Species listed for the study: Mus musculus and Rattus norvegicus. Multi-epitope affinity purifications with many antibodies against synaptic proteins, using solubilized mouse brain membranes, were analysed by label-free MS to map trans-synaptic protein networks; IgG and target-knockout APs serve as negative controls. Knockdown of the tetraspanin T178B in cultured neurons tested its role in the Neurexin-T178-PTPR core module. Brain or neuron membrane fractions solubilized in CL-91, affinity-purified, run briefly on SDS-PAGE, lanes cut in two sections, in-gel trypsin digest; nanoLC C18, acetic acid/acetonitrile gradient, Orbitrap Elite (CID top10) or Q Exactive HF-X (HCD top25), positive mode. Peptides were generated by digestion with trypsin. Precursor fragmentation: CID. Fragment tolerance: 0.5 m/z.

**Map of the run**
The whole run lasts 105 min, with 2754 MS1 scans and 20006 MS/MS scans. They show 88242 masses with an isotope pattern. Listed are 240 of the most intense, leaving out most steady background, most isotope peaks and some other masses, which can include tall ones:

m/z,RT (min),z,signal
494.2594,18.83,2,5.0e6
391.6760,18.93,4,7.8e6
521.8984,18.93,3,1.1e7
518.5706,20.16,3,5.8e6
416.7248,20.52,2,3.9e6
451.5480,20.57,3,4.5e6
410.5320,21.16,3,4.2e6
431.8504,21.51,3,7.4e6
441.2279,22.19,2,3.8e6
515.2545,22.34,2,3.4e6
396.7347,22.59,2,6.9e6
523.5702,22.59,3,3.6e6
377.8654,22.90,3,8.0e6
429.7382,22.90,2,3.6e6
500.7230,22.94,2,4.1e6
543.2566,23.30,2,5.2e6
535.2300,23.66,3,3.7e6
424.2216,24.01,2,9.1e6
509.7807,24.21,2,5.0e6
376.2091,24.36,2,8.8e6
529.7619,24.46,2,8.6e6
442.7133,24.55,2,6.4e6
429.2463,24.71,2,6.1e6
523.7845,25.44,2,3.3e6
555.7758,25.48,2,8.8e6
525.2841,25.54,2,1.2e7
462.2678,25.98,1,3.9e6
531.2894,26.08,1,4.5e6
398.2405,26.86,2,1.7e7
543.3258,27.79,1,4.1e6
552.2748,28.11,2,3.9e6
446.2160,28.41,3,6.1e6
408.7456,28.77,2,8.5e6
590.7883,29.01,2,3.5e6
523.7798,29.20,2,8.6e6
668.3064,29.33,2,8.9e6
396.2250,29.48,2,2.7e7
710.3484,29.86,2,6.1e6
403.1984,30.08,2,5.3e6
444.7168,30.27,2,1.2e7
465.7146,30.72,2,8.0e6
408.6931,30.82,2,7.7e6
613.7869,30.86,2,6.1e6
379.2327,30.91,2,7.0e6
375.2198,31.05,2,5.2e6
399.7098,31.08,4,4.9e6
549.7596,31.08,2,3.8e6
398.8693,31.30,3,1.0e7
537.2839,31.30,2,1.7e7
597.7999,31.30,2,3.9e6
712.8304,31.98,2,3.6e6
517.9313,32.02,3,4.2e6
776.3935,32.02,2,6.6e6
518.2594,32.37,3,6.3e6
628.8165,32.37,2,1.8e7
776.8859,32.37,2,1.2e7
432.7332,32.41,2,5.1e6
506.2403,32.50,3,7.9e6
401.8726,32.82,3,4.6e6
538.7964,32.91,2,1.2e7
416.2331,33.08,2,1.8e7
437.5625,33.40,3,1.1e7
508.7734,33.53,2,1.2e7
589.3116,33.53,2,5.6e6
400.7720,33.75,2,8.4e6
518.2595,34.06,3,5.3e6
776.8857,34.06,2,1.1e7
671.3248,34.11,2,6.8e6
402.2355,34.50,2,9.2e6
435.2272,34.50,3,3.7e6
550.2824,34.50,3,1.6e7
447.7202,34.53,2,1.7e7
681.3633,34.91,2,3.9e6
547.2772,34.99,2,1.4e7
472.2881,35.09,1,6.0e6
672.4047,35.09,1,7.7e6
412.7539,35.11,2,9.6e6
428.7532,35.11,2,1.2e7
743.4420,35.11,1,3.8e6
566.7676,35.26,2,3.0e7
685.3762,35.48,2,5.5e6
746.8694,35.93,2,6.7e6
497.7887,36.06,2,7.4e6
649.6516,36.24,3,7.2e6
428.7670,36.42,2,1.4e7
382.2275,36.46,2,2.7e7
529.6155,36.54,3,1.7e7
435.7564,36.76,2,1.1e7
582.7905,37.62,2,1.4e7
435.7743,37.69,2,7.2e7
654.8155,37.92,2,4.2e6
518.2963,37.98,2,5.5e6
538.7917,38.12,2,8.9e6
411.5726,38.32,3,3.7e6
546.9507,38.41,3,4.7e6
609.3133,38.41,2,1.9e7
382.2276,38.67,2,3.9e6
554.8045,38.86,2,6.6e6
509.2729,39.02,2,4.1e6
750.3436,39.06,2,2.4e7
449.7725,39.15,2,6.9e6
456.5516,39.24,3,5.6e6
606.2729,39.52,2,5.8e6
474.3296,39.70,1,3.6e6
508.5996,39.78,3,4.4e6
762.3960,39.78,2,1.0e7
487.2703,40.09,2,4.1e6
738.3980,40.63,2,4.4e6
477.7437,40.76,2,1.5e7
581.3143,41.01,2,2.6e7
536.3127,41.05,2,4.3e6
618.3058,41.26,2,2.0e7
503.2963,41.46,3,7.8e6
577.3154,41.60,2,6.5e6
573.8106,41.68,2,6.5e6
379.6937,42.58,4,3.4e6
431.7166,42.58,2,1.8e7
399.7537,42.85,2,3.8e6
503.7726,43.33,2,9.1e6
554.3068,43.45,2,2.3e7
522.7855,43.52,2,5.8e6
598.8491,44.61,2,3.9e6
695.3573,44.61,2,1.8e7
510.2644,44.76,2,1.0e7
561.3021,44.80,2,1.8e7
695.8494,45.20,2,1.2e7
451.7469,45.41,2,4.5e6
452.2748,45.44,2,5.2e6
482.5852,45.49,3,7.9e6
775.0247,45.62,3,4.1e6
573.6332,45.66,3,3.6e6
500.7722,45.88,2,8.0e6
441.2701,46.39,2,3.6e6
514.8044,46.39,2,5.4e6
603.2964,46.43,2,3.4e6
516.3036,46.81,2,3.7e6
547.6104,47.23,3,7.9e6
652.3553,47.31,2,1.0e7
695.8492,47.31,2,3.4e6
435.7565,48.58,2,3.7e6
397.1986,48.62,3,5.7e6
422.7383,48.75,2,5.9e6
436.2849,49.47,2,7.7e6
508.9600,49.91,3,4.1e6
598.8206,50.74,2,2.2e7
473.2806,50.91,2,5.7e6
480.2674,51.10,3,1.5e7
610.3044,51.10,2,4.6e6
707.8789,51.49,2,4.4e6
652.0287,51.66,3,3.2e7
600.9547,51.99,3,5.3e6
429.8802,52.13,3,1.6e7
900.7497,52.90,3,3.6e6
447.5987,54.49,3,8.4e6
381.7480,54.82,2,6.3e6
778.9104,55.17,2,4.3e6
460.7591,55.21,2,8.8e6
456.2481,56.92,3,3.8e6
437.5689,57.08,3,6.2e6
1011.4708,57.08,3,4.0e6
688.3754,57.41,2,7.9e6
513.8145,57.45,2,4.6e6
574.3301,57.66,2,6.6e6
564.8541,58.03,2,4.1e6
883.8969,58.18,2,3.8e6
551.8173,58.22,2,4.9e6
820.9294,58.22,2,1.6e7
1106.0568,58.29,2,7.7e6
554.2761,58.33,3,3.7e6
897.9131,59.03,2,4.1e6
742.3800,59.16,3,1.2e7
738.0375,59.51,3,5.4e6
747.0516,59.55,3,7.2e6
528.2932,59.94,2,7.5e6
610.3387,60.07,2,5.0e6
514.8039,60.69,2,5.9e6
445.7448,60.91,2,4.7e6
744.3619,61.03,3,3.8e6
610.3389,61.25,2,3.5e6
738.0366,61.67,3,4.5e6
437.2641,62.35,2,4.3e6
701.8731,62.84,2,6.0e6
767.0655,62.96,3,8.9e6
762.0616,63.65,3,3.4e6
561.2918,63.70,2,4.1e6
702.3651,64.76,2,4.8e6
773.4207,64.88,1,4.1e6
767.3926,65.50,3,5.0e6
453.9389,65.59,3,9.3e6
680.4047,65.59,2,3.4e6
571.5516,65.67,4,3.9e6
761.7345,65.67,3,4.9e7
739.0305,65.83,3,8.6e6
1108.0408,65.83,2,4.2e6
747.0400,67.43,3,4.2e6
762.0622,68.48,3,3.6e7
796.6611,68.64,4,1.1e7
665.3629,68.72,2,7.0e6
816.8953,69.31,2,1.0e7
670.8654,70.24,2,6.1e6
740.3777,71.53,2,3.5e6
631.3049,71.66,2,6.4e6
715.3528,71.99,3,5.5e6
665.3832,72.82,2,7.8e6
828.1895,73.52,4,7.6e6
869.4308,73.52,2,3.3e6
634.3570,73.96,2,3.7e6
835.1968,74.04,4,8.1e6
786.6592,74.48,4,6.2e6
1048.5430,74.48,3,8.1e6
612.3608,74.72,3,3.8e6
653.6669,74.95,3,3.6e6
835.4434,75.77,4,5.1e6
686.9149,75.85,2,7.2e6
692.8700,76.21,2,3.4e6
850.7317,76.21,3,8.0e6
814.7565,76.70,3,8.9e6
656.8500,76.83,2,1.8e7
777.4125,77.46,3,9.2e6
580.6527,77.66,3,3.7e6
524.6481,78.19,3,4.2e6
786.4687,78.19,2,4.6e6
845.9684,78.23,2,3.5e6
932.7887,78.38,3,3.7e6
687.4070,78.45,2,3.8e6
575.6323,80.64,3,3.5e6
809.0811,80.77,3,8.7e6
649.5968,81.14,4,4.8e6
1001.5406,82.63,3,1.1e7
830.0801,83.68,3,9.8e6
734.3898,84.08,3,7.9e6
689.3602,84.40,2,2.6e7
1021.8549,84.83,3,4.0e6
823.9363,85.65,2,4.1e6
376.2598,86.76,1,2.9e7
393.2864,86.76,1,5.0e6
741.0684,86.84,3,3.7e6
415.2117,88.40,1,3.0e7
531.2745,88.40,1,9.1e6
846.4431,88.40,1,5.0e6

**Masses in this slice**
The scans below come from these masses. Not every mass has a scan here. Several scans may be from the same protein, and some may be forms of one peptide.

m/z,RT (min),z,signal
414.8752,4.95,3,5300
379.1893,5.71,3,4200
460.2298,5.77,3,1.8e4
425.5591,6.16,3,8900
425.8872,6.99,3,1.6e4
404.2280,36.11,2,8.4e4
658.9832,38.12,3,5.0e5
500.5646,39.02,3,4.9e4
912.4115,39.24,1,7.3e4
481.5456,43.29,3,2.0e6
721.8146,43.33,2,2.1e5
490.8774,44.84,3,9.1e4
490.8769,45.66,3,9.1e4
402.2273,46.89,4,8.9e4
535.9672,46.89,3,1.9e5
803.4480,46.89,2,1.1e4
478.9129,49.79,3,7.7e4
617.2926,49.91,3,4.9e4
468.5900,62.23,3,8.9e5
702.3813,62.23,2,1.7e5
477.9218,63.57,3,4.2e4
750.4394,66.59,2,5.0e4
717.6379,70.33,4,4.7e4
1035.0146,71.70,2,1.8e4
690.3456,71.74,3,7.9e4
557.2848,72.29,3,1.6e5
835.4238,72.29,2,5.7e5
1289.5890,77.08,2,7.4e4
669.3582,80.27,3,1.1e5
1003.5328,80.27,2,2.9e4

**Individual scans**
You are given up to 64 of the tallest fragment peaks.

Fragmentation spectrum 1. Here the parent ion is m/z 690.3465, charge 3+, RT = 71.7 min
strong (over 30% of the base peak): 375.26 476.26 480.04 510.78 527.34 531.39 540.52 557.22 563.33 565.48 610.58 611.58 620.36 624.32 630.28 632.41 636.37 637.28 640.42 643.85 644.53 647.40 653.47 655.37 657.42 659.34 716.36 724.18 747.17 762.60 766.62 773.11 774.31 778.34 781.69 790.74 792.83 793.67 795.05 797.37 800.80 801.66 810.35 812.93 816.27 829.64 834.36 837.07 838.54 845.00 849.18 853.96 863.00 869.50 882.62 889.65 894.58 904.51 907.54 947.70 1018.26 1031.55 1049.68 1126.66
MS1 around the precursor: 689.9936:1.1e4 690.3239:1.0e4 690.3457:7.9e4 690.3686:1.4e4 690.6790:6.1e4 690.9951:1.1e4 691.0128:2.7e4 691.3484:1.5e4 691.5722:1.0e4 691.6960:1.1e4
Peak assignments:
m/z 375.26: y3
m/z 476.26: y4
m/z 563.33: y5
m/z 778.34: y7
m/z 907.54: y8
m/z 863.00: y16 2+
m/z 797.37: b16 2+
Putative peptide: GSSLSGSLC(cam)SLLESQSTSLR [99%]
Protein: Leucine rich adaptor protein 1-like (Lurap1l, Q8K2P1)

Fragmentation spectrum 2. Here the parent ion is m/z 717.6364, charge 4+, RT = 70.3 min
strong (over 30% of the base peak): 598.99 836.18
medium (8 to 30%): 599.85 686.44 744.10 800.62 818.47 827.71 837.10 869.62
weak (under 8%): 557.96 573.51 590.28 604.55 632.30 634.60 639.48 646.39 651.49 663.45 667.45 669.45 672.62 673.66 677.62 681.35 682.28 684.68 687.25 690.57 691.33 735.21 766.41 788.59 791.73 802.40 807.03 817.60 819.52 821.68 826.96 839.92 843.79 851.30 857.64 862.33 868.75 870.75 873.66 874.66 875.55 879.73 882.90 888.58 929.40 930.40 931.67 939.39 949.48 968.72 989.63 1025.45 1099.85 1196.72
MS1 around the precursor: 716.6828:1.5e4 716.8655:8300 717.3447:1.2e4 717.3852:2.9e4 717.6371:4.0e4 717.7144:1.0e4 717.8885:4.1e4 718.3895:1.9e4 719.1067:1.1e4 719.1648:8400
Peak assignments:
m/z 632.30: y6
m/z 818.47: y7
m/z 931.67: y8
m/z 598.99: y11 2+
m/z 827.71: y16 2+
m/z 869.62: b8
m/z 744.10: b14 2+
m/z 800.62: b15 2+
m/z 836.18: b16 2+
m/z 819.52: y7 M+1
m/z 870.75: b8 M+1
Putative peptide: KINELTGIKESDTGLAPPALWDLAADK isolated at M+1 [85%]
Protein: 26S proteasome regulatory subunit 7 (Psmc2, P46471)

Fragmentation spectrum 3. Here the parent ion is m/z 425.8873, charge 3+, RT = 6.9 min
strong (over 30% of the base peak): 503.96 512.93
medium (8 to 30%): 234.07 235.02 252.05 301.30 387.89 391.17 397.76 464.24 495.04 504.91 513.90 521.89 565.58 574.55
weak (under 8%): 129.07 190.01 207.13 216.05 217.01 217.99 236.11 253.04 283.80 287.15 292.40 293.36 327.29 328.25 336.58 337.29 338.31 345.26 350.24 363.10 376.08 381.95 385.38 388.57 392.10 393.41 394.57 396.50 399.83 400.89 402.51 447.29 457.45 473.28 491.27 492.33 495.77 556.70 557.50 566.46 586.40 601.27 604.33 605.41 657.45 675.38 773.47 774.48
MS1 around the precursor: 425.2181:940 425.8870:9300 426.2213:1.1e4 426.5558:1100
Peak assignments:
m/z 234.07: y2
m/z 363.10: y3
m/z 491.27: y4
m/z 604.33: y5
m/z 675.38: y6
m/z 512.93: y9 2+
m/z 387.89: y10 3+
m/z 252.05: b2
m/z 601.27: b5
m/z 301.30: b5 2+
m/z 521.89: b9 2+
m/z 565.58: b10 2+
m/z 473.28: y4-H2O
m/z 397.76: y7-H2O 2+
m/z 503.96: y9-H2O 2+
m/z 235.02: b2-NH3
m/z 464.24: b4 or y8 2+
m/z 605.41: y5 M+1
Putative peptide: NHPN(deam)HALKESK [90%]
Protein: Gap junction beta-6 protein (Gjb6, P70689)

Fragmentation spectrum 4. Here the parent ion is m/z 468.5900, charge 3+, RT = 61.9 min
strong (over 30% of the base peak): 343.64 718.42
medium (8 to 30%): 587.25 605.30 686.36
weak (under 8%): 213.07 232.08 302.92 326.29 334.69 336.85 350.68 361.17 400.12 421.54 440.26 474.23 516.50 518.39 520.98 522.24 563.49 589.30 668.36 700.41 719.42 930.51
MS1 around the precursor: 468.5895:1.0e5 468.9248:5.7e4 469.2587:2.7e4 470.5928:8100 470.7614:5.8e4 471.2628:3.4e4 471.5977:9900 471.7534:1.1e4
Peak assignments:
m/z 232.08: y2
m/z 361.17: y3
m/z 474.23: y4
m/z 589.30: y5
m/z 686.36: y6
m/z 343.64: y6 2+
m/z 400.12: y7 2+
m/z 605.30: b5
m/z 718.42: b6
m/z 930.51: b8
m/z 522.24: b9 2+
m/z 334.69: y6-H2O 2+
m/z 350.68: b6-H2O 2+
m/z 587.25: b5-H2O or b10 2+
m/z 719.42: b6 M+1
Putative peptide: KIEFSLPDLEGR [99%]
Protein: 26S proteasome regulatory subunit 7 (Psmc2, P46471)

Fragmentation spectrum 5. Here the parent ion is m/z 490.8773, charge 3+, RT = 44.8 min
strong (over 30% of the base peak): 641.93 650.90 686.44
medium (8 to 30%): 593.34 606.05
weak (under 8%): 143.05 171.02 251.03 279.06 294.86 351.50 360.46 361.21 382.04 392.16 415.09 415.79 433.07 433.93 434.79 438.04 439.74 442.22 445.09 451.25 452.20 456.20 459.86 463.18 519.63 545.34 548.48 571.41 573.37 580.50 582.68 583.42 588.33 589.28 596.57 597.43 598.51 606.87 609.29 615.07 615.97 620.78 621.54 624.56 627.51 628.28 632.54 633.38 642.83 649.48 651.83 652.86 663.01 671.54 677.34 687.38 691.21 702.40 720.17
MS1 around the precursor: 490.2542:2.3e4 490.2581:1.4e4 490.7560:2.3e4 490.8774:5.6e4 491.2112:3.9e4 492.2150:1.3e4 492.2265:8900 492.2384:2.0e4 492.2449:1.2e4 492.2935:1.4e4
Peak assignments:
m/z 650.90: y10 2+
m/z 686.44: y11 2+
m/z 171.02: b2
m/z 433.07: b4
m/z 641.93: y10-H2O 2+
m/z 143.05: a2
m/z 593.34: y9 2+ or b5
Putative peptide: VAS(fo)FC(cam)DHMFNSK [85%]
Protein: Complement C1q subcomponent subunit C (C1qc, Q02105)

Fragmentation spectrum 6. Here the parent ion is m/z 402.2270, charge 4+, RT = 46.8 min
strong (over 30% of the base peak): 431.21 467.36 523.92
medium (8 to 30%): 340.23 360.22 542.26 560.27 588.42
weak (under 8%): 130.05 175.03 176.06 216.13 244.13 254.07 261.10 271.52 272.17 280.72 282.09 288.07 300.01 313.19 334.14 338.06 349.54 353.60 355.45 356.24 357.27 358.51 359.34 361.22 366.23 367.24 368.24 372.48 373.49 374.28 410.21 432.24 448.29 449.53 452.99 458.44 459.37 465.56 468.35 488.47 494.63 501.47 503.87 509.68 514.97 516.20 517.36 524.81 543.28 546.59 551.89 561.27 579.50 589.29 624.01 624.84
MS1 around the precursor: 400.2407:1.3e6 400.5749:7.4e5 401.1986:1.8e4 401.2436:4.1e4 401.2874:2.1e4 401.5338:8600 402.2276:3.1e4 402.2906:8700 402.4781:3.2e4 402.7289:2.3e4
Peak assignments:
m/z 261.10: y2
m/z 360.22: y3
m/z 431.21: y4
m/z 216.13: y4 2+
m/z 560.27: y5
m/z 313.19: b3
m/z 467.36: b8 2+
m/z 523.92: b9 2+
m/z 588.42: b10 2+
m/z 624.01: b11 2+
m/z 542.26: y5-H2O
m/z 361.22: y3 M+1
m/z 432.24: y4 M+1
m/z 561.27: y5 M+1
Putative peptide: KIATEKDFLEAVNK [99%]
Protein: 26S proteasome regulatory subunit 7 (Psmc2, P46471)

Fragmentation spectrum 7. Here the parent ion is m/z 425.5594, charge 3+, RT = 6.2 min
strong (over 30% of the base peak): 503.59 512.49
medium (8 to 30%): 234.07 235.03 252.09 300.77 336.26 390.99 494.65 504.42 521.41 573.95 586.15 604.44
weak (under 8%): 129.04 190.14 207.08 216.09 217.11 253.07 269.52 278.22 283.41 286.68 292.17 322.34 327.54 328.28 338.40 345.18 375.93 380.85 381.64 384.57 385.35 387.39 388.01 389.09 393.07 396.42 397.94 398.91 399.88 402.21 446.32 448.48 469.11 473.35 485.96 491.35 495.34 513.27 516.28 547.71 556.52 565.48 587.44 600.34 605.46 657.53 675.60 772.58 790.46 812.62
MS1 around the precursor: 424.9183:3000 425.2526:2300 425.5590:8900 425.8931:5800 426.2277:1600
Relative to scan 3, this peptide measures about 0.98 Da lighter. Recurring here: scan 3's b2, b9 2+, y4, y5, y6 and y9 2+.
Peak assignments:
m/z 491.35: y4
m/z 604.44: y5
m/z 675.60: y6
m/z 338.40: y6 2+
m/z 812.62: y7
m/z 512.49: y9 2+
m/z 252.09: b2
m/z 600.34: b5
m/z 300.77: b5 2+
m/z 336.26: b6 2+
m/z 521.41: b9 2+
m/z 473.35: y4-H2O
m/z 503.59: y9-H2O 2+
m/z 235.03: b2-NH3
m/z 234.07: y2 or b2-H2O
m/z 605.46: y5 M+1
Putative peptide: NHPNHALKESK [99%]
Protein: Gap junction beta-6 protein (Gjb6, P70689)

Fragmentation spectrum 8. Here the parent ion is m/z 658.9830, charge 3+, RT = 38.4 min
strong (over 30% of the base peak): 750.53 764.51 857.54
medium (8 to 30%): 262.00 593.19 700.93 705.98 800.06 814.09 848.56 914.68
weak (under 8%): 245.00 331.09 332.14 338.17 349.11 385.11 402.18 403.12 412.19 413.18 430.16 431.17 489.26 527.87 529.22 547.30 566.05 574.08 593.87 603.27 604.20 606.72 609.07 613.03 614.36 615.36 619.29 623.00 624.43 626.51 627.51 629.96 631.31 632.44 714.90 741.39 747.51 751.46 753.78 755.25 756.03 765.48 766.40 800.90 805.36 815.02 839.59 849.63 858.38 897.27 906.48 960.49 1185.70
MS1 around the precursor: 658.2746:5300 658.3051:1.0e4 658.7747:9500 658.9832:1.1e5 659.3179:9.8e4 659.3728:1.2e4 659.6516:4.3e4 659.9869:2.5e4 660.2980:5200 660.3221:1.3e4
Peak assignments:
m/z 489.26: y5
m/z 603.27: y6
m/z 960.49: y9
m/z 1185.70: y11
m/z 593.19: y11 2+
m/z 714.90: y13 2+
m/z 764.51: y14 2+
m/z 814.09: y15 2+
m/z 857.54: y16 2+
m/z 914.68: y17 2+
m/z 262.00: b2
m/z 349.11: b3
m/z 547.30: b5
m/z 705.98: y13-H2O 2+
m/z 848.56: y16-H2O 2+
m/z 331.09: b3-H2O
m/z 430.16: b4-H2O
m/z 529.22: b5-H2O
Putative peptide: FNSVVT(fo)NPQGHYNPSTGK [80%]
Protein: Complement C1q subcomponent subunit C (C1qc, Q02105), if the peptide is right

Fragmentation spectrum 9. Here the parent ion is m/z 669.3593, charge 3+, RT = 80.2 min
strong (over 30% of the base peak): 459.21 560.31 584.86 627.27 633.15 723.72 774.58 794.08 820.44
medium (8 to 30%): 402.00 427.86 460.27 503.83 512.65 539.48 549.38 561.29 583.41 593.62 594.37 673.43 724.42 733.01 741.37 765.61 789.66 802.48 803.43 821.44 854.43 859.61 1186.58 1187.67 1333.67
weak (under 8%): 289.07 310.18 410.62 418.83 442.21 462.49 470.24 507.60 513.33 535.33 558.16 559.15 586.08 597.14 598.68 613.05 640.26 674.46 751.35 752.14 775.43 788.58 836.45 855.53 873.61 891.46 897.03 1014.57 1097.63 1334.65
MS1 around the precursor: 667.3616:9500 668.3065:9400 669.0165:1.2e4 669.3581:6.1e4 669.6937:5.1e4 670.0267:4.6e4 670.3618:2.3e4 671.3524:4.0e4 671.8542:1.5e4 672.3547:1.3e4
Peak assignments:
m/z 289.07: y2
m/z 459.21: y4
m/z 560.31: y5
m/z 673.43: y6
m/z 820.44: y7
m/z 410.62: y7 2+
m/z 891.46: y8
m/z 633.15: y11 2+
m/z 310.18: b3
m/z 470.24: b4
m/z 583.41: b5
m/z 640.26: b6
m/z 741.37: b7
m/z 854.43: b8
m/z 427.86: b8 2+
m/z 1014.57: b9
m/z 558.16: b10 2+
m/z 1186.58: b11
m/z 593.62: b11 2+
m/z 1333.67: b12
m/z 723.72: b13 2+
m/z 774.58: b14 2+
m/z 859.61: b16 2+
m/z 802.48: y7-H2O
m/z 836.45: b8-H2O
m/z 549.38: b10-H2O 2+
m/z 584.86: b11-H2O 2+
m/z 765.61: b14-H2O 2+
m/z 794.08: b15-H2O 2+
m/z 460.27: y4 M+1
m/z 561.29: y5 M+1
m/z 674.46: y6 M+1
m/z 821.44: y7 M+1
m/z 855.53: b8 M+1
m/z 1187.67: b11 M+1
m/z 1334.65: b12 M+1
Putative peptide: PVLC(cam)LGTLC(cam)TAFLTGLNR [90%]; else C(cam)KITEVKGSIAEEVSSIR [5%]

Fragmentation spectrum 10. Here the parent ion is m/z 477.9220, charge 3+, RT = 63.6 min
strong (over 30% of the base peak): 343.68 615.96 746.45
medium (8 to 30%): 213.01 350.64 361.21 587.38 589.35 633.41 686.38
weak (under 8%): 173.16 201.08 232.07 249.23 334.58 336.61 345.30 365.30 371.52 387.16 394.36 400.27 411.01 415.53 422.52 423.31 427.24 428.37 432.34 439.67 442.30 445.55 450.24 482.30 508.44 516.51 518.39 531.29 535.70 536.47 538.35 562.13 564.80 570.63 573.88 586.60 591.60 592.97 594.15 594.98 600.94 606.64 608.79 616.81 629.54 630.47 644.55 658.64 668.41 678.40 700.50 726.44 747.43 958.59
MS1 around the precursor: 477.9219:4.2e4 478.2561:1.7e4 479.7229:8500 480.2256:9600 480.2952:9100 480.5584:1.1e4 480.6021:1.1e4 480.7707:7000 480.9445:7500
Compared with scan 4, this peptide measures about 28.00 Da heavier. The peaks in common include scan 4's y3, y5, y6, y6 2+ and y7 2+. Moved by the same mass, divided by the ion's charge: scan 4's b5 to 633.41, b6 to 746.45, b8 to 958.59, b9 2+ to 536.47.
Peak assignments:
m/z 361.21: y3
m/z 589.35: y5
m/z 686.38: y6
m/z 343.68: y6 2+
m/z 400.27: y7 2+
m/z 531.29: y9 2+
m/z 518.39: b4
m/z 633.41: b5
m/z 746.45: b6
m/z 958.59: b8
m/z 536.47: b9 2+
m/z 600.94: b10 2+
m/z 747.43: b6 M+1
Putative peptide: KIEFS(fo)LPDLEGR [85%]
Protein: 26S proteasome regulatory subunit 7 (Psmc2, P46471)

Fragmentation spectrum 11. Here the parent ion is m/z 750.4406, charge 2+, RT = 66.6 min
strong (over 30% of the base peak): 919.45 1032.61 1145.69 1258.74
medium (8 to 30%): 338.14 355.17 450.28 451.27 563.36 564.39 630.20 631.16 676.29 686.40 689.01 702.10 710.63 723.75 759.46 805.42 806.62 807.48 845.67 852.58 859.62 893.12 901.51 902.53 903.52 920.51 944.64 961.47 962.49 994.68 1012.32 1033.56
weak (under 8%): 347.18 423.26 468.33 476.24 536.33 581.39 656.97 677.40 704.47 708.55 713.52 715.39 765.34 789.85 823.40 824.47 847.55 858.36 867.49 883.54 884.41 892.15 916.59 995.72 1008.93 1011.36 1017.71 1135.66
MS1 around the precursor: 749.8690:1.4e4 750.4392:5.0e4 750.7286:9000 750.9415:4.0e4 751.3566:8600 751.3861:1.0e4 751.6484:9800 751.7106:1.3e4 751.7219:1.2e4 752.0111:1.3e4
Peak assignments:
m/z 347.18: y3
m/z 476.24: y4
m/z 676.29: y6
m/z 805.42: y7
m/z 919.45: y8
m/z 1032.61: y9
m/z 1145.69: y10
m/z 1258.74: y11
m/z 630.20: y11 2+
m/z 686.40: y12 2+
m/z 355.17: b3
m/z 468.33: b4
m/z 581.39: b5
m/z 901.51: y8-H2O
m/z 902.53: y8-NH3
m/z 338.14: b3-NH3
m/z 450.28: b4-H2O
m/z 451.27: b4-NH3
m/z 563.36: b5-H2O
m/z 807.48: b7-NH3
m/z 1135.66: b10-H2O
m/z 883.54: a8
m/z 806.62: y7 M+1
m/z 903.52: y8-NH3 M+1
m/z 920.51: y8 M+1
m/z 1033.56: y9 M+1
Putative peptide: QLLLINESIESIK [99%]
Protein: Leucine rich adaptor protein 1-like (Lurap1l, Q8K2P1)

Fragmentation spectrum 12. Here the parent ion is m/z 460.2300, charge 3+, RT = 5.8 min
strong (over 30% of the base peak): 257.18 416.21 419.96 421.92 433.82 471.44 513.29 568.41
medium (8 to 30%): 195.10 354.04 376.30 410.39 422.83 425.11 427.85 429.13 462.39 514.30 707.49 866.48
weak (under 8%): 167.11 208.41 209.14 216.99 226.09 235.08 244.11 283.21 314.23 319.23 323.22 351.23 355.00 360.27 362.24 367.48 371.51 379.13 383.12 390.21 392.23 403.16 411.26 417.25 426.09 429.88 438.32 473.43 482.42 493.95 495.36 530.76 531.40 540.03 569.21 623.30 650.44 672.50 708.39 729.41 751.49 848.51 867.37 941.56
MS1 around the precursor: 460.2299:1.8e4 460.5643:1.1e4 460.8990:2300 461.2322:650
Peak assignments:
m/z 319.23: y3
m/z 416.21: y4
m/z 513.29: y5
m/z 257.18: y5 2+
m/z 650.44: y6
m/z 707.49: y7
m/z 354.04: y7 2+
m/z 941.56: y9
m/z 471.44: y9 2+
m/z 540.03: y10 2+
m/z 568.41: y11 2+
m/z 421.92: y12 3+
m/z 438.32: b4
m/z 672.50: b6
m/z 729.41: b7
m/z 866.48: b8
m/z 433.82: b8 2+
m/z 482.42: b9 2+
m/z 495.36: y5-H2O
m/z 462.39: y9-H2O 2+
m/z 283.21: b3-H2O
m/z 410.39: a4
m/z 425.11: b8-H2O 2+ or b8-NH3 2+
m/z 417.25: y4 M+1
m/z 514.30: y5 M+1
m/z 708.39: y7 M+1
m/z 867.37: b8 M+1
Putative peptide: DKGHPHGHPPGSR [99%]
Protein: Reticulon-4 receptor-like 1 (Rtn4rl1, Q8K0S5)

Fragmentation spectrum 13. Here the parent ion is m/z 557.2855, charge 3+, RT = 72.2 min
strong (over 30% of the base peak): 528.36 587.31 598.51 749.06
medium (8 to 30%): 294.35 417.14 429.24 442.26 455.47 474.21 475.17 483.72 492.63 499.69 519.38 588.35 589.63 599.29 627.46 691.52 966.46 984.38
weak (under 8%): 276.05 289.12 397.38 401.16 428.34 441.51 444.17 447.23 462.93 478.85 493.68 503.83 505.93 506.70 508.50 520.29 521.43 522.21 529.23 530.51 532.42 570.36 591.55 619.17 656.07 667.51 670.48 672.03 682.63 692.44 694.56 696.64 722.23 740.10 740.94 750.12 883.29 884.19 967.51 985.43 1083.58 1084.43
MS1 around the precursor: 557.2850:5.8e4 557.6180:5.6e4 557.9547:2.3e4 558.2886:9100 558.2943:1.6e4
Peak assignments:
m/z 417.14: y4
m/z 474.21: y5
m/z 587.31: y6
m/z 294.35: y6 2+
m/z 462.93: y9 2+
m/z 519.38: y10 2+
m/z 598.51: y12 2+
m/z 691.52: y13 2+
m/z 749.06: y14 2+
m/z 499.69: y14 3+
m/z 289.12: b2
m/z 883.29: b7
m/z 442.26: b7 2+
m/z 984.38: b8
m/z 492.63: b8 2+
m/z 1083.58: b9
m/z 627.46: b11 2+
m/z 966.46: b8-H2O
m/z 483.72: b8-H2O 2+
m/z 447.23: a3
m/z 588.35: y6 M+1
m/z 967.51: b8-H2O M+1
m/z 985.43: b8 M+1
Putative peptide: (ac)-MDWGTLHTVIGGVNK [99%]
Protein: Gap junction beta-6 protein (Gjb6, P70689)

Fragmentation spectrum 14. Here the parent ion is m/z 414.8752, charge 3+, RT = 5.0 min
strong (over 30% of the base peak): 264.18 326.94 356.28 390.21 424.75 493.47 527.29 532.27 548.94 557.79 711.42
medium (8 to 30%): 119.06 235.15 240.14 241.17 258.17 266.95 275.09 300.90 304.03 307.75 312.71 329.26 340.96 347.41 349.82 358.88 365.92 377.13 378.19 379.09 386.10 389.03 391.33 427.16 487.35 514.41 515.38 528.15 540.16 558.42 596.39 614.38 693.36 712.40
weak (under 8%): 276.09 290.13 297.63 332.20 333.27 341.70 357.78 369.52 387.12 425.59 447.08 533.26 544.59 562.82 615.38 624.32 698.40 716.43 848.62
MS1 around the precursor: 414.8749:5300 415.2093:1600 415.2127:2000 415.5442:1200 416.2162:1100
Peak assignments:
m/z 333.27: y3
m/z 390.21: y4
m/z 527.29: y5
m/z 264.18: y5 2+
m/z 614.38: y6
m/z 307.75: y6 2+
m/z 711.42: y7
m/z 356.28: y7 2+
m/z 848.62: y8
m/z 424.75: y8 2+
m/z 493.47: y9 2+
m/z 557.79: y10 2+
m/z 258.17: b2
m/z 532.27: b4
m/z 266.95: b4 2+
m/z 716.43: b6
m/z 358.88: b6 2+
m/z 427.16: b7 2+
m/z 240.14: b2-H2O
m/z 377.13: b3-H2O
m/z 698.40: b6-H2O
m/z 349.82: b6-H2O 2+
m/z 391.33: y4 M+1
m/z 528.15: y5 M+1
m/z 533.26: b4 M+1
m/z 615.38: y6 M+1
m/z 712.40: y7 M+1
Putative peptide: KEHHPSHGASR [99%]
Protein: Reticulon-4 receptor-like 1 (Rtn4rl1, Q8K0S5)

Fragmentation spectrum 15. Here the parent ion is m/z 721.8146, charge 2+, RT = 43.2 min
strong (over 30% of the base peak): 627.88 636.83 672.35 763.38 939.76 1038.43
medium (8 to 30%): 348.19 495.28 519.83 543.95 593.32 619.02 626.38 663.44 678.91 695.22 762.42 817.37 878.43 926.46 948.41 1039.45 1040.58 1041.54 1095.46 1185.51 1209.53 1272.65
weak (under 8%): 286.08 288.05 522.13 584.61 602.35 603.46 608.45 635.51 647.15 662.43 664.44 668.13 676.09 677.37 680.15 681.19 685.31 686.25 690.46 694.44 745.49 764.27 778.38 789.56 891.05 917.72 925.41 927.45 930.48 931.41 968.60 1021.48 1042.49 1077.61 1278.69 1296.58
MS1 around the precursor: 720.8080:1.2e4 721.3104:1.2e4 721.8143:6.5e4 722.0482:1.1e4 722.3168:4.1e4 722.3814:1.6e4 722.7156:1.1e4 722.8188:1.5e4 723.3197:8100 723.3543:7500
Peak assignments:
m/z 348.19: y3
m/z 495.28: y4
m/z 626.38: y5
m/z 763.38: y6
m/z 878.43: y7
m/z 1038.43: y8
m/z 519.83: y8 2+
m/z 1185.51: y9
m/z 593.32: y9 2+
m/z 1272.65: y10
m/z 636.83: y10 2+
m/z 672.35: y11 2+
m/z 817.37: b7
m/z 948.41: b8
m/z 1095.46: b9
m/z 1209.53: b10
m/z 1296.58: b11
m/z 745.49: y6-H2O
m/z 1021.48: y8-NH3
m/z 627.88: y10-H2O 2+
m/z 663.44: y11-H2O 2+
m/z 662.43: b6-H2O
m/z 930.48: b8-H2O
m/z 764.27: y6 M+1
m/z 1039.45: y8 M+1
Putative peptide: VASFC(cam)DHMFNSK [99%]
Protein: Complement C1q subcomponent subunit C (C1qc, Q02105)

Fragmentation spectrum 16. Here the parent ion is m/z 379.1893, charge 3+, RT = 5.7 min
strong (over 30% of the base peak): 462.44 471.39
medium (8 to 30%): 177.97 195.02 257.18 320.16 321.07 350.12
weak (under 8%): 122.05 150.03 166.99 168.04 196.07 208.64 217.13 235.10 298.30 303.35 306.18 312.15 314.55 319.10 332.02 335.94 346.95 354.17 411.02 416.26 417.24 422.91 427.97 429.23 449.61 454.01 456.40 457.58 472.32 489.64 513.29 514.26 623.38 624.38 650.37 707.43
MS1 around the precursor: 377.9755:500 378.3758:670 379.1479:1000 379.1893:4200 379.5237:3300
Relative to scan 12, this peptide measures about 243.12 Da lighter. Recurring here: that scan's y4, y5, y5 2+, y6, y7, y7 2+ and y9 2+. Shifted by that mass, divided by the ion's charge: that scan's b4 to 195.02 (b2 here), b6 to 429.23 (b4 here), b8 to 623.38 (b6 here), b8 2+ to 312.15 (b6 2+ here).
Peak assignments:
m/z 416.26: y4
m/z 513.29: y5
m/z 257.18: y5 2+
m/z 650.37: y6
m/z 707.43: y7
m/z 354.17: y7 2+
m/z 422.91: y8 2+
m/z 471.39: y9 2+
m/z 195.02: b2
m/z 429.23: b4
m/z 623.38: b6
m/z 312.15: b6 2+
m/z 462.44: y9-H2O 2+
m/z 417.24: y4 M+1
m/z 514.26: y5 M+1
m/z 624.38: b6 M+1
Putative peptide: GHPHGHPPGSR [99%]
Protein: Reticulon-4 receptor-like 1 (Rtn4rl1, Q8K0S5)

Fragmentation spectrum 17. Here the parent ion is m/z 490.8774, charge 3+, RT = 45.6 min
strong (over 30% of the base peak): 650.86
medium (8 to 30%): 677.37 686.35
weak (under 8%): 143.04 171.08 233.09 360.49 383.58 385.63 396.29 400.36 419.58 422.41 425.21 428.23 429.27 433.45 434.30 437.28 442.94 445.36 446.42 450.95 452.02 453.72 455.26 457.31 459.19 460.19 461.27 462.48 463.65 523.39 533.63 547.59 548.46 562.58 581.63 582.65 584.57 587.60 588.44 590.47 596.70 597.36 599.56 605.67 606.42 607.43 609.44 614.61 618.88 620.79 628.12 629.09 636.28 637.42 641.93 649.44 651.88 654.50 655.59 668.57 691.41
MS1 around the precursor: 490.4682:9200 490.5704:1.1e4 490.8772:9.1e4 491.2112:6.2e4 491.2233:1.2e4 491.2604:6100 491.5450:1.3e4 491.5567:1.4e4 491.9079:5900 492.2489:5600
The same precursor as scan 5. A modification may sit on another residue here, which would move the fragments between the two sites. The peaks in common include scan 5's b2, y10 2+ and y11 2+.
Peak assignments:
m/z 523.39: y4
m/z 607.43: y9 2+
m/z 650.86: y10 2+
m/z 686.35: y11 2+
m/z 171.08: b2
m/z 677.37: y11-H2O 2+
Putative peptide: VASFC(cam)DHMFNS(fo)K [85%]
Protein: Complement C1q subcomponent subunit C (C1qc, Q02105)

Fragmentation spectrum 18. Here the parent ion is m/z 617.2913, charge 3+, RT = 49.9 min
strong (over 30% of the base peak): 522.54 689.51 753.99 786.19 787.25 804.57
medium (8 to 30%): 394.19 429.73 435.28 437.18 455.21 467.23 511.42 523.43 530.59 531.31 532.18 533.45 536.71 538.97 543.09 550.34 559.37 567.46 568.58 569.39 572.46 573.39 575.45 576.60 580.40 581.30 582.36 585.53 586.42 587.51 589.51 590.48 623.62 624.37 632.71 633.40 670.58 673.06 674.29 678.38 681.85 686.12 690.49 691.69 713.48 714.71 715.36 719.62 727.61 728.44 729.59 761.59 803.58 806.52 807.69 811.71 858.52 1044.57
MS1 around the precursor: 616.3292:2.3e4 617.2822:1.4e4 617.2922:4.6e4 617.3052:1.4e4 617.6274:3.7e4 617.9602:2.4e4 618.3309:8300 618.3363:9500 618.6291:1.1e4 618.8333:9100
Peak assignments:
m/z 575.45: y4
m/z 787.25: y6
m/z 858.52: y7
m/z 429.73: y7 2+
m/z 511.42: y8 2+
m/z 689.51: y11 2+
m/z 753.99: y12 2+
m/z 804.57: y13 2+
m/z 586.42: b5
m/z 576.60: y4 M+1
m/z 587.51: b5 M+1
Putative peptide: ELTELQDYAPDYQHK [99%]
Protein: Reticulon-4 receptor-like 1 (Rtn4rl1, Q8K0S5)

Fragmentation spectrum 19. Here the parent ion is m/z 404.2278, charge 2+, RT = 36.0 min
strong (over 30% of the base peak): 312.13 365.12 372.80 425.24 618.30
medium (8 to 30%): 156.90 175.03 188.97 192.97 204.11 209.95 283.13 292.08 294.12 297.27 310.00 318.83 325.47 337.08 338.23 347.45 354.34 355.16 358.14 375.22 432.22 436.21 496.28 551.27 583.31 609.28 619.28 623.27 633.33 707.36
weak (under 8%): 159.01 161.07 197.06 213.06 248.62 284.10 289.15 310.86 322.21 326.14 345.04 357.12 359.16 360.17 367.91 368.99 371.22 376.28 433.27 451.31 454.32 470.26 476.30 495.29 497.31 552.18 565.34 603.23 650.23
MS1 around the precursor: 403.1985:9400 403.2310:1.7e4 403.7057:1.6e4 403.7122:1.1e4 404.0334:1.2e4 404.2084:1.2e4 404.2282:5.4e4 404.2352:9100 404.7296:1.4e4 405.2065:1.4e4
Peak assignments:
m/z 175.03: y1
m/z 297.27: y5 2+
m/z 425.24: b4
m/z 633.33: b6
m/z 365.12: y3-H2O
m/z 197.06: b2-H2O
m/z 294.12: b3-H2O or y2-H2O
m/z 312.13: y2 or b3
m/z 496.28: y4 or b5
Putative peptide: (fo)-VSPLAHR [65%]; else VS(fo)PLAHR [25%]
Protein: TBC1 domain family member 10B (Tbc1d10b, Q8BHL3)

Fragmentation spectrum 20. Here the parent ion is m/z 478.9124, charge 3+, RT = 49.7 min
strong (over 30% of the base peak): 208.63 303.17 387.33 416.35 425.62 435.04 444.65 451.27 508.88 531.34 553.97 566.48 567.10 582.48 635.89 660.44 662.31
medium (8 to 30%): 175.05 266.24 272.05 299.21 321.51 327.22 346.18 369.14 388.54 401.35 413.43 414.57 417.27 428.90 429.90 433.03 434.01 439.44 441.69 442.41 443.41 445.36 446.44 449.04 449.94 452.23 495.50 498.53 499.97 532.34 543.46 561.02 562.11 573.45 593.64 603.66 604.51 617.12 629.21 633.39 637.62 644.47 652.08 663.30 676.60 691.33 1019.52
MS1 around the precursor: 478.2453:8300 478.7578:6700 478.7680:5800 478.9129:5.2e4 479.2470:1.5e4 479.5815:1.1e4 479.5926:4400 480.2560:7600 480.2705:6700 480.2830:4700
Peak assignments:
m/z 175.05: y1
m/z 303.17: y2
m/z 416.35: y3
m/z 208.63: y3 2+
m/z 531.34: y4
m/z 266.24: y4 2+
m/z 660.44: y5
m/z 387.33: y6 2+
m/z 444.65: y7 2+
m/z 508.88: y8 2+
m/z 582.48: y9 2+
m/z 272.05: b2
m/z 662.31: b5
m/z 1019.52: b8
m/z 567.10: b9 2+
m/z 532.34: y4 M+1
m/z 663.30: b5 M+1
Putative peptide: (fo)-NEFKDLEDIKR [85%]
Protein: Gap junction beta-6 protein (Gjb6, P70689)

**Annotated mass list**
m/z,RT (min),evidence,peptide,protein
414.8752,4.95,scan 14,KEHHPSHGASR,Rtn4rl1
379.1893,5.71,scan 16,GHPHGHPPGSR,Rtn4rl1
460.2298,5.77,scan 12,DKGHPHGHPPGSR,Rtn4rl1
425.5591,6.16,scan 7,NHPNHALKESK,Gjb6
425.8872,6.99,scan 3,NHPN(deam)HALKESK,Gjb6
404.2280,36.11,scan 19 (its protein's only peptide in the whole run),(fo)-VSPLAHR (site uncertain),Tbc1d10b (rests on one peptide)
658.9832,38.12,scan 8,FNSVVT(fo)NPQGHYNPSTGK (uncertain),"C1qc, if the peptide is right"
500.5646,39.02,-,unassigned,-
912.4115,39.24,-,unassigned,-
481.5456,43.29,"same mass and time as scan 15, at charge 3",VASFC(cam)DHMFNSK,C1qc
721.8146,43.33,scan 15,VASFC(cam)DHMFNSK,C1qc
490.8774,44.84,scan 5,VAS(fo)FC(cam)DHMFNSK,C1qc
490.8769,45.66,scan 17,VASFC(cam)DHMFNS(fo)K,C1qc
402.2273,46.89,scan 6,KIATEKDFLEAVNK,Psmc2
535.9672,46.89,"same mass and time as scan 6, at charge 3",KIATEKDFLEAVNK,Psmc2
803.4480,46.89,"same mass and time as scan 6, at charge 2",KIATEKDFLEAVNK,Psmc2
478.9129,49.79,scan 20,(fo)-NEFKDLEDIKR,Gjb6
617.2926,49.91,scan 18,ELTELQDYAPDYQHK,Rtn4rl1
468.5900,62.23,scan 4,KIEFSLPDLEGR,Psmc2
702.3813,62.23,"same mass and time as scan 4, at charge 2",KIEFSLPDLEGR,Psmc2
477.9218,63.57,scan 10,KIEFS(fo)LPDLEGR,Psmc2
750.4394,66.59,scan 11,QLLLINESIESIK,Lurap1l
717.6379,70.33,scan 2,KINELTGIKESDTGLAPPALWDLAADK isolated at M+1,Psmc2
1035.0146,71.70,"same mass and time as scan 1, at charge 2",GSSLSGSLC(cam)SLLESQSTSLR,Lurap1l
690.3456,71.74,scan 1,GSSLSGSLC(cam)SLLESQSTSLR,Lurap1l
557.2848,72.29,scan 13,(ac)-MDWGTLHTVIGGVNK,Gjb6
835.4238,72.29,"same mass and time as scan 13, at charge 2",(ac)-MDWGTLHTVIGGVNK,Gjb6
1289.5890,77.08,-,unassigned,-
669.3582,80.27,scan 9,PVLC(cam)LGTLC(cam)TAFLTGLNR,-
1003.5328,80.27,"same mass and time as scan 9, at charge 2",PVLC(cam)LGTLC(cam)TAFLTGLNR,-

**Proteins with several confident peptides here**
- Scans 1 and 11: 2 peptides of Leucine rich adaptor protein 1-like (Lurap1l, Q8K2P1). These scans cover residues 110-122 and 135-154 of its 221 residues.
- Scans 2, 4, 6 and 10: 3 peptides of 26S proteasome regulatory subunit 7 (Psmc2, P46471). These scans cover residues 58-84, 340-351 and 402-415 of its 433 residues.
- Scans 3, 7, 13 and 20: 3 peptides of Gap junction beta-6 protein (Gjb6, P70689). These scans cover residues 1-15, 113-123 and 230-240 of its 261 residues.
- Scans 12, 14, 16 and 18: 4 peptides of Reticulon-4 receptor-like 1 (Rtn4rl1, Q8K0S5). These scans cover residues 327-350 and 377-391 of its 445 residues.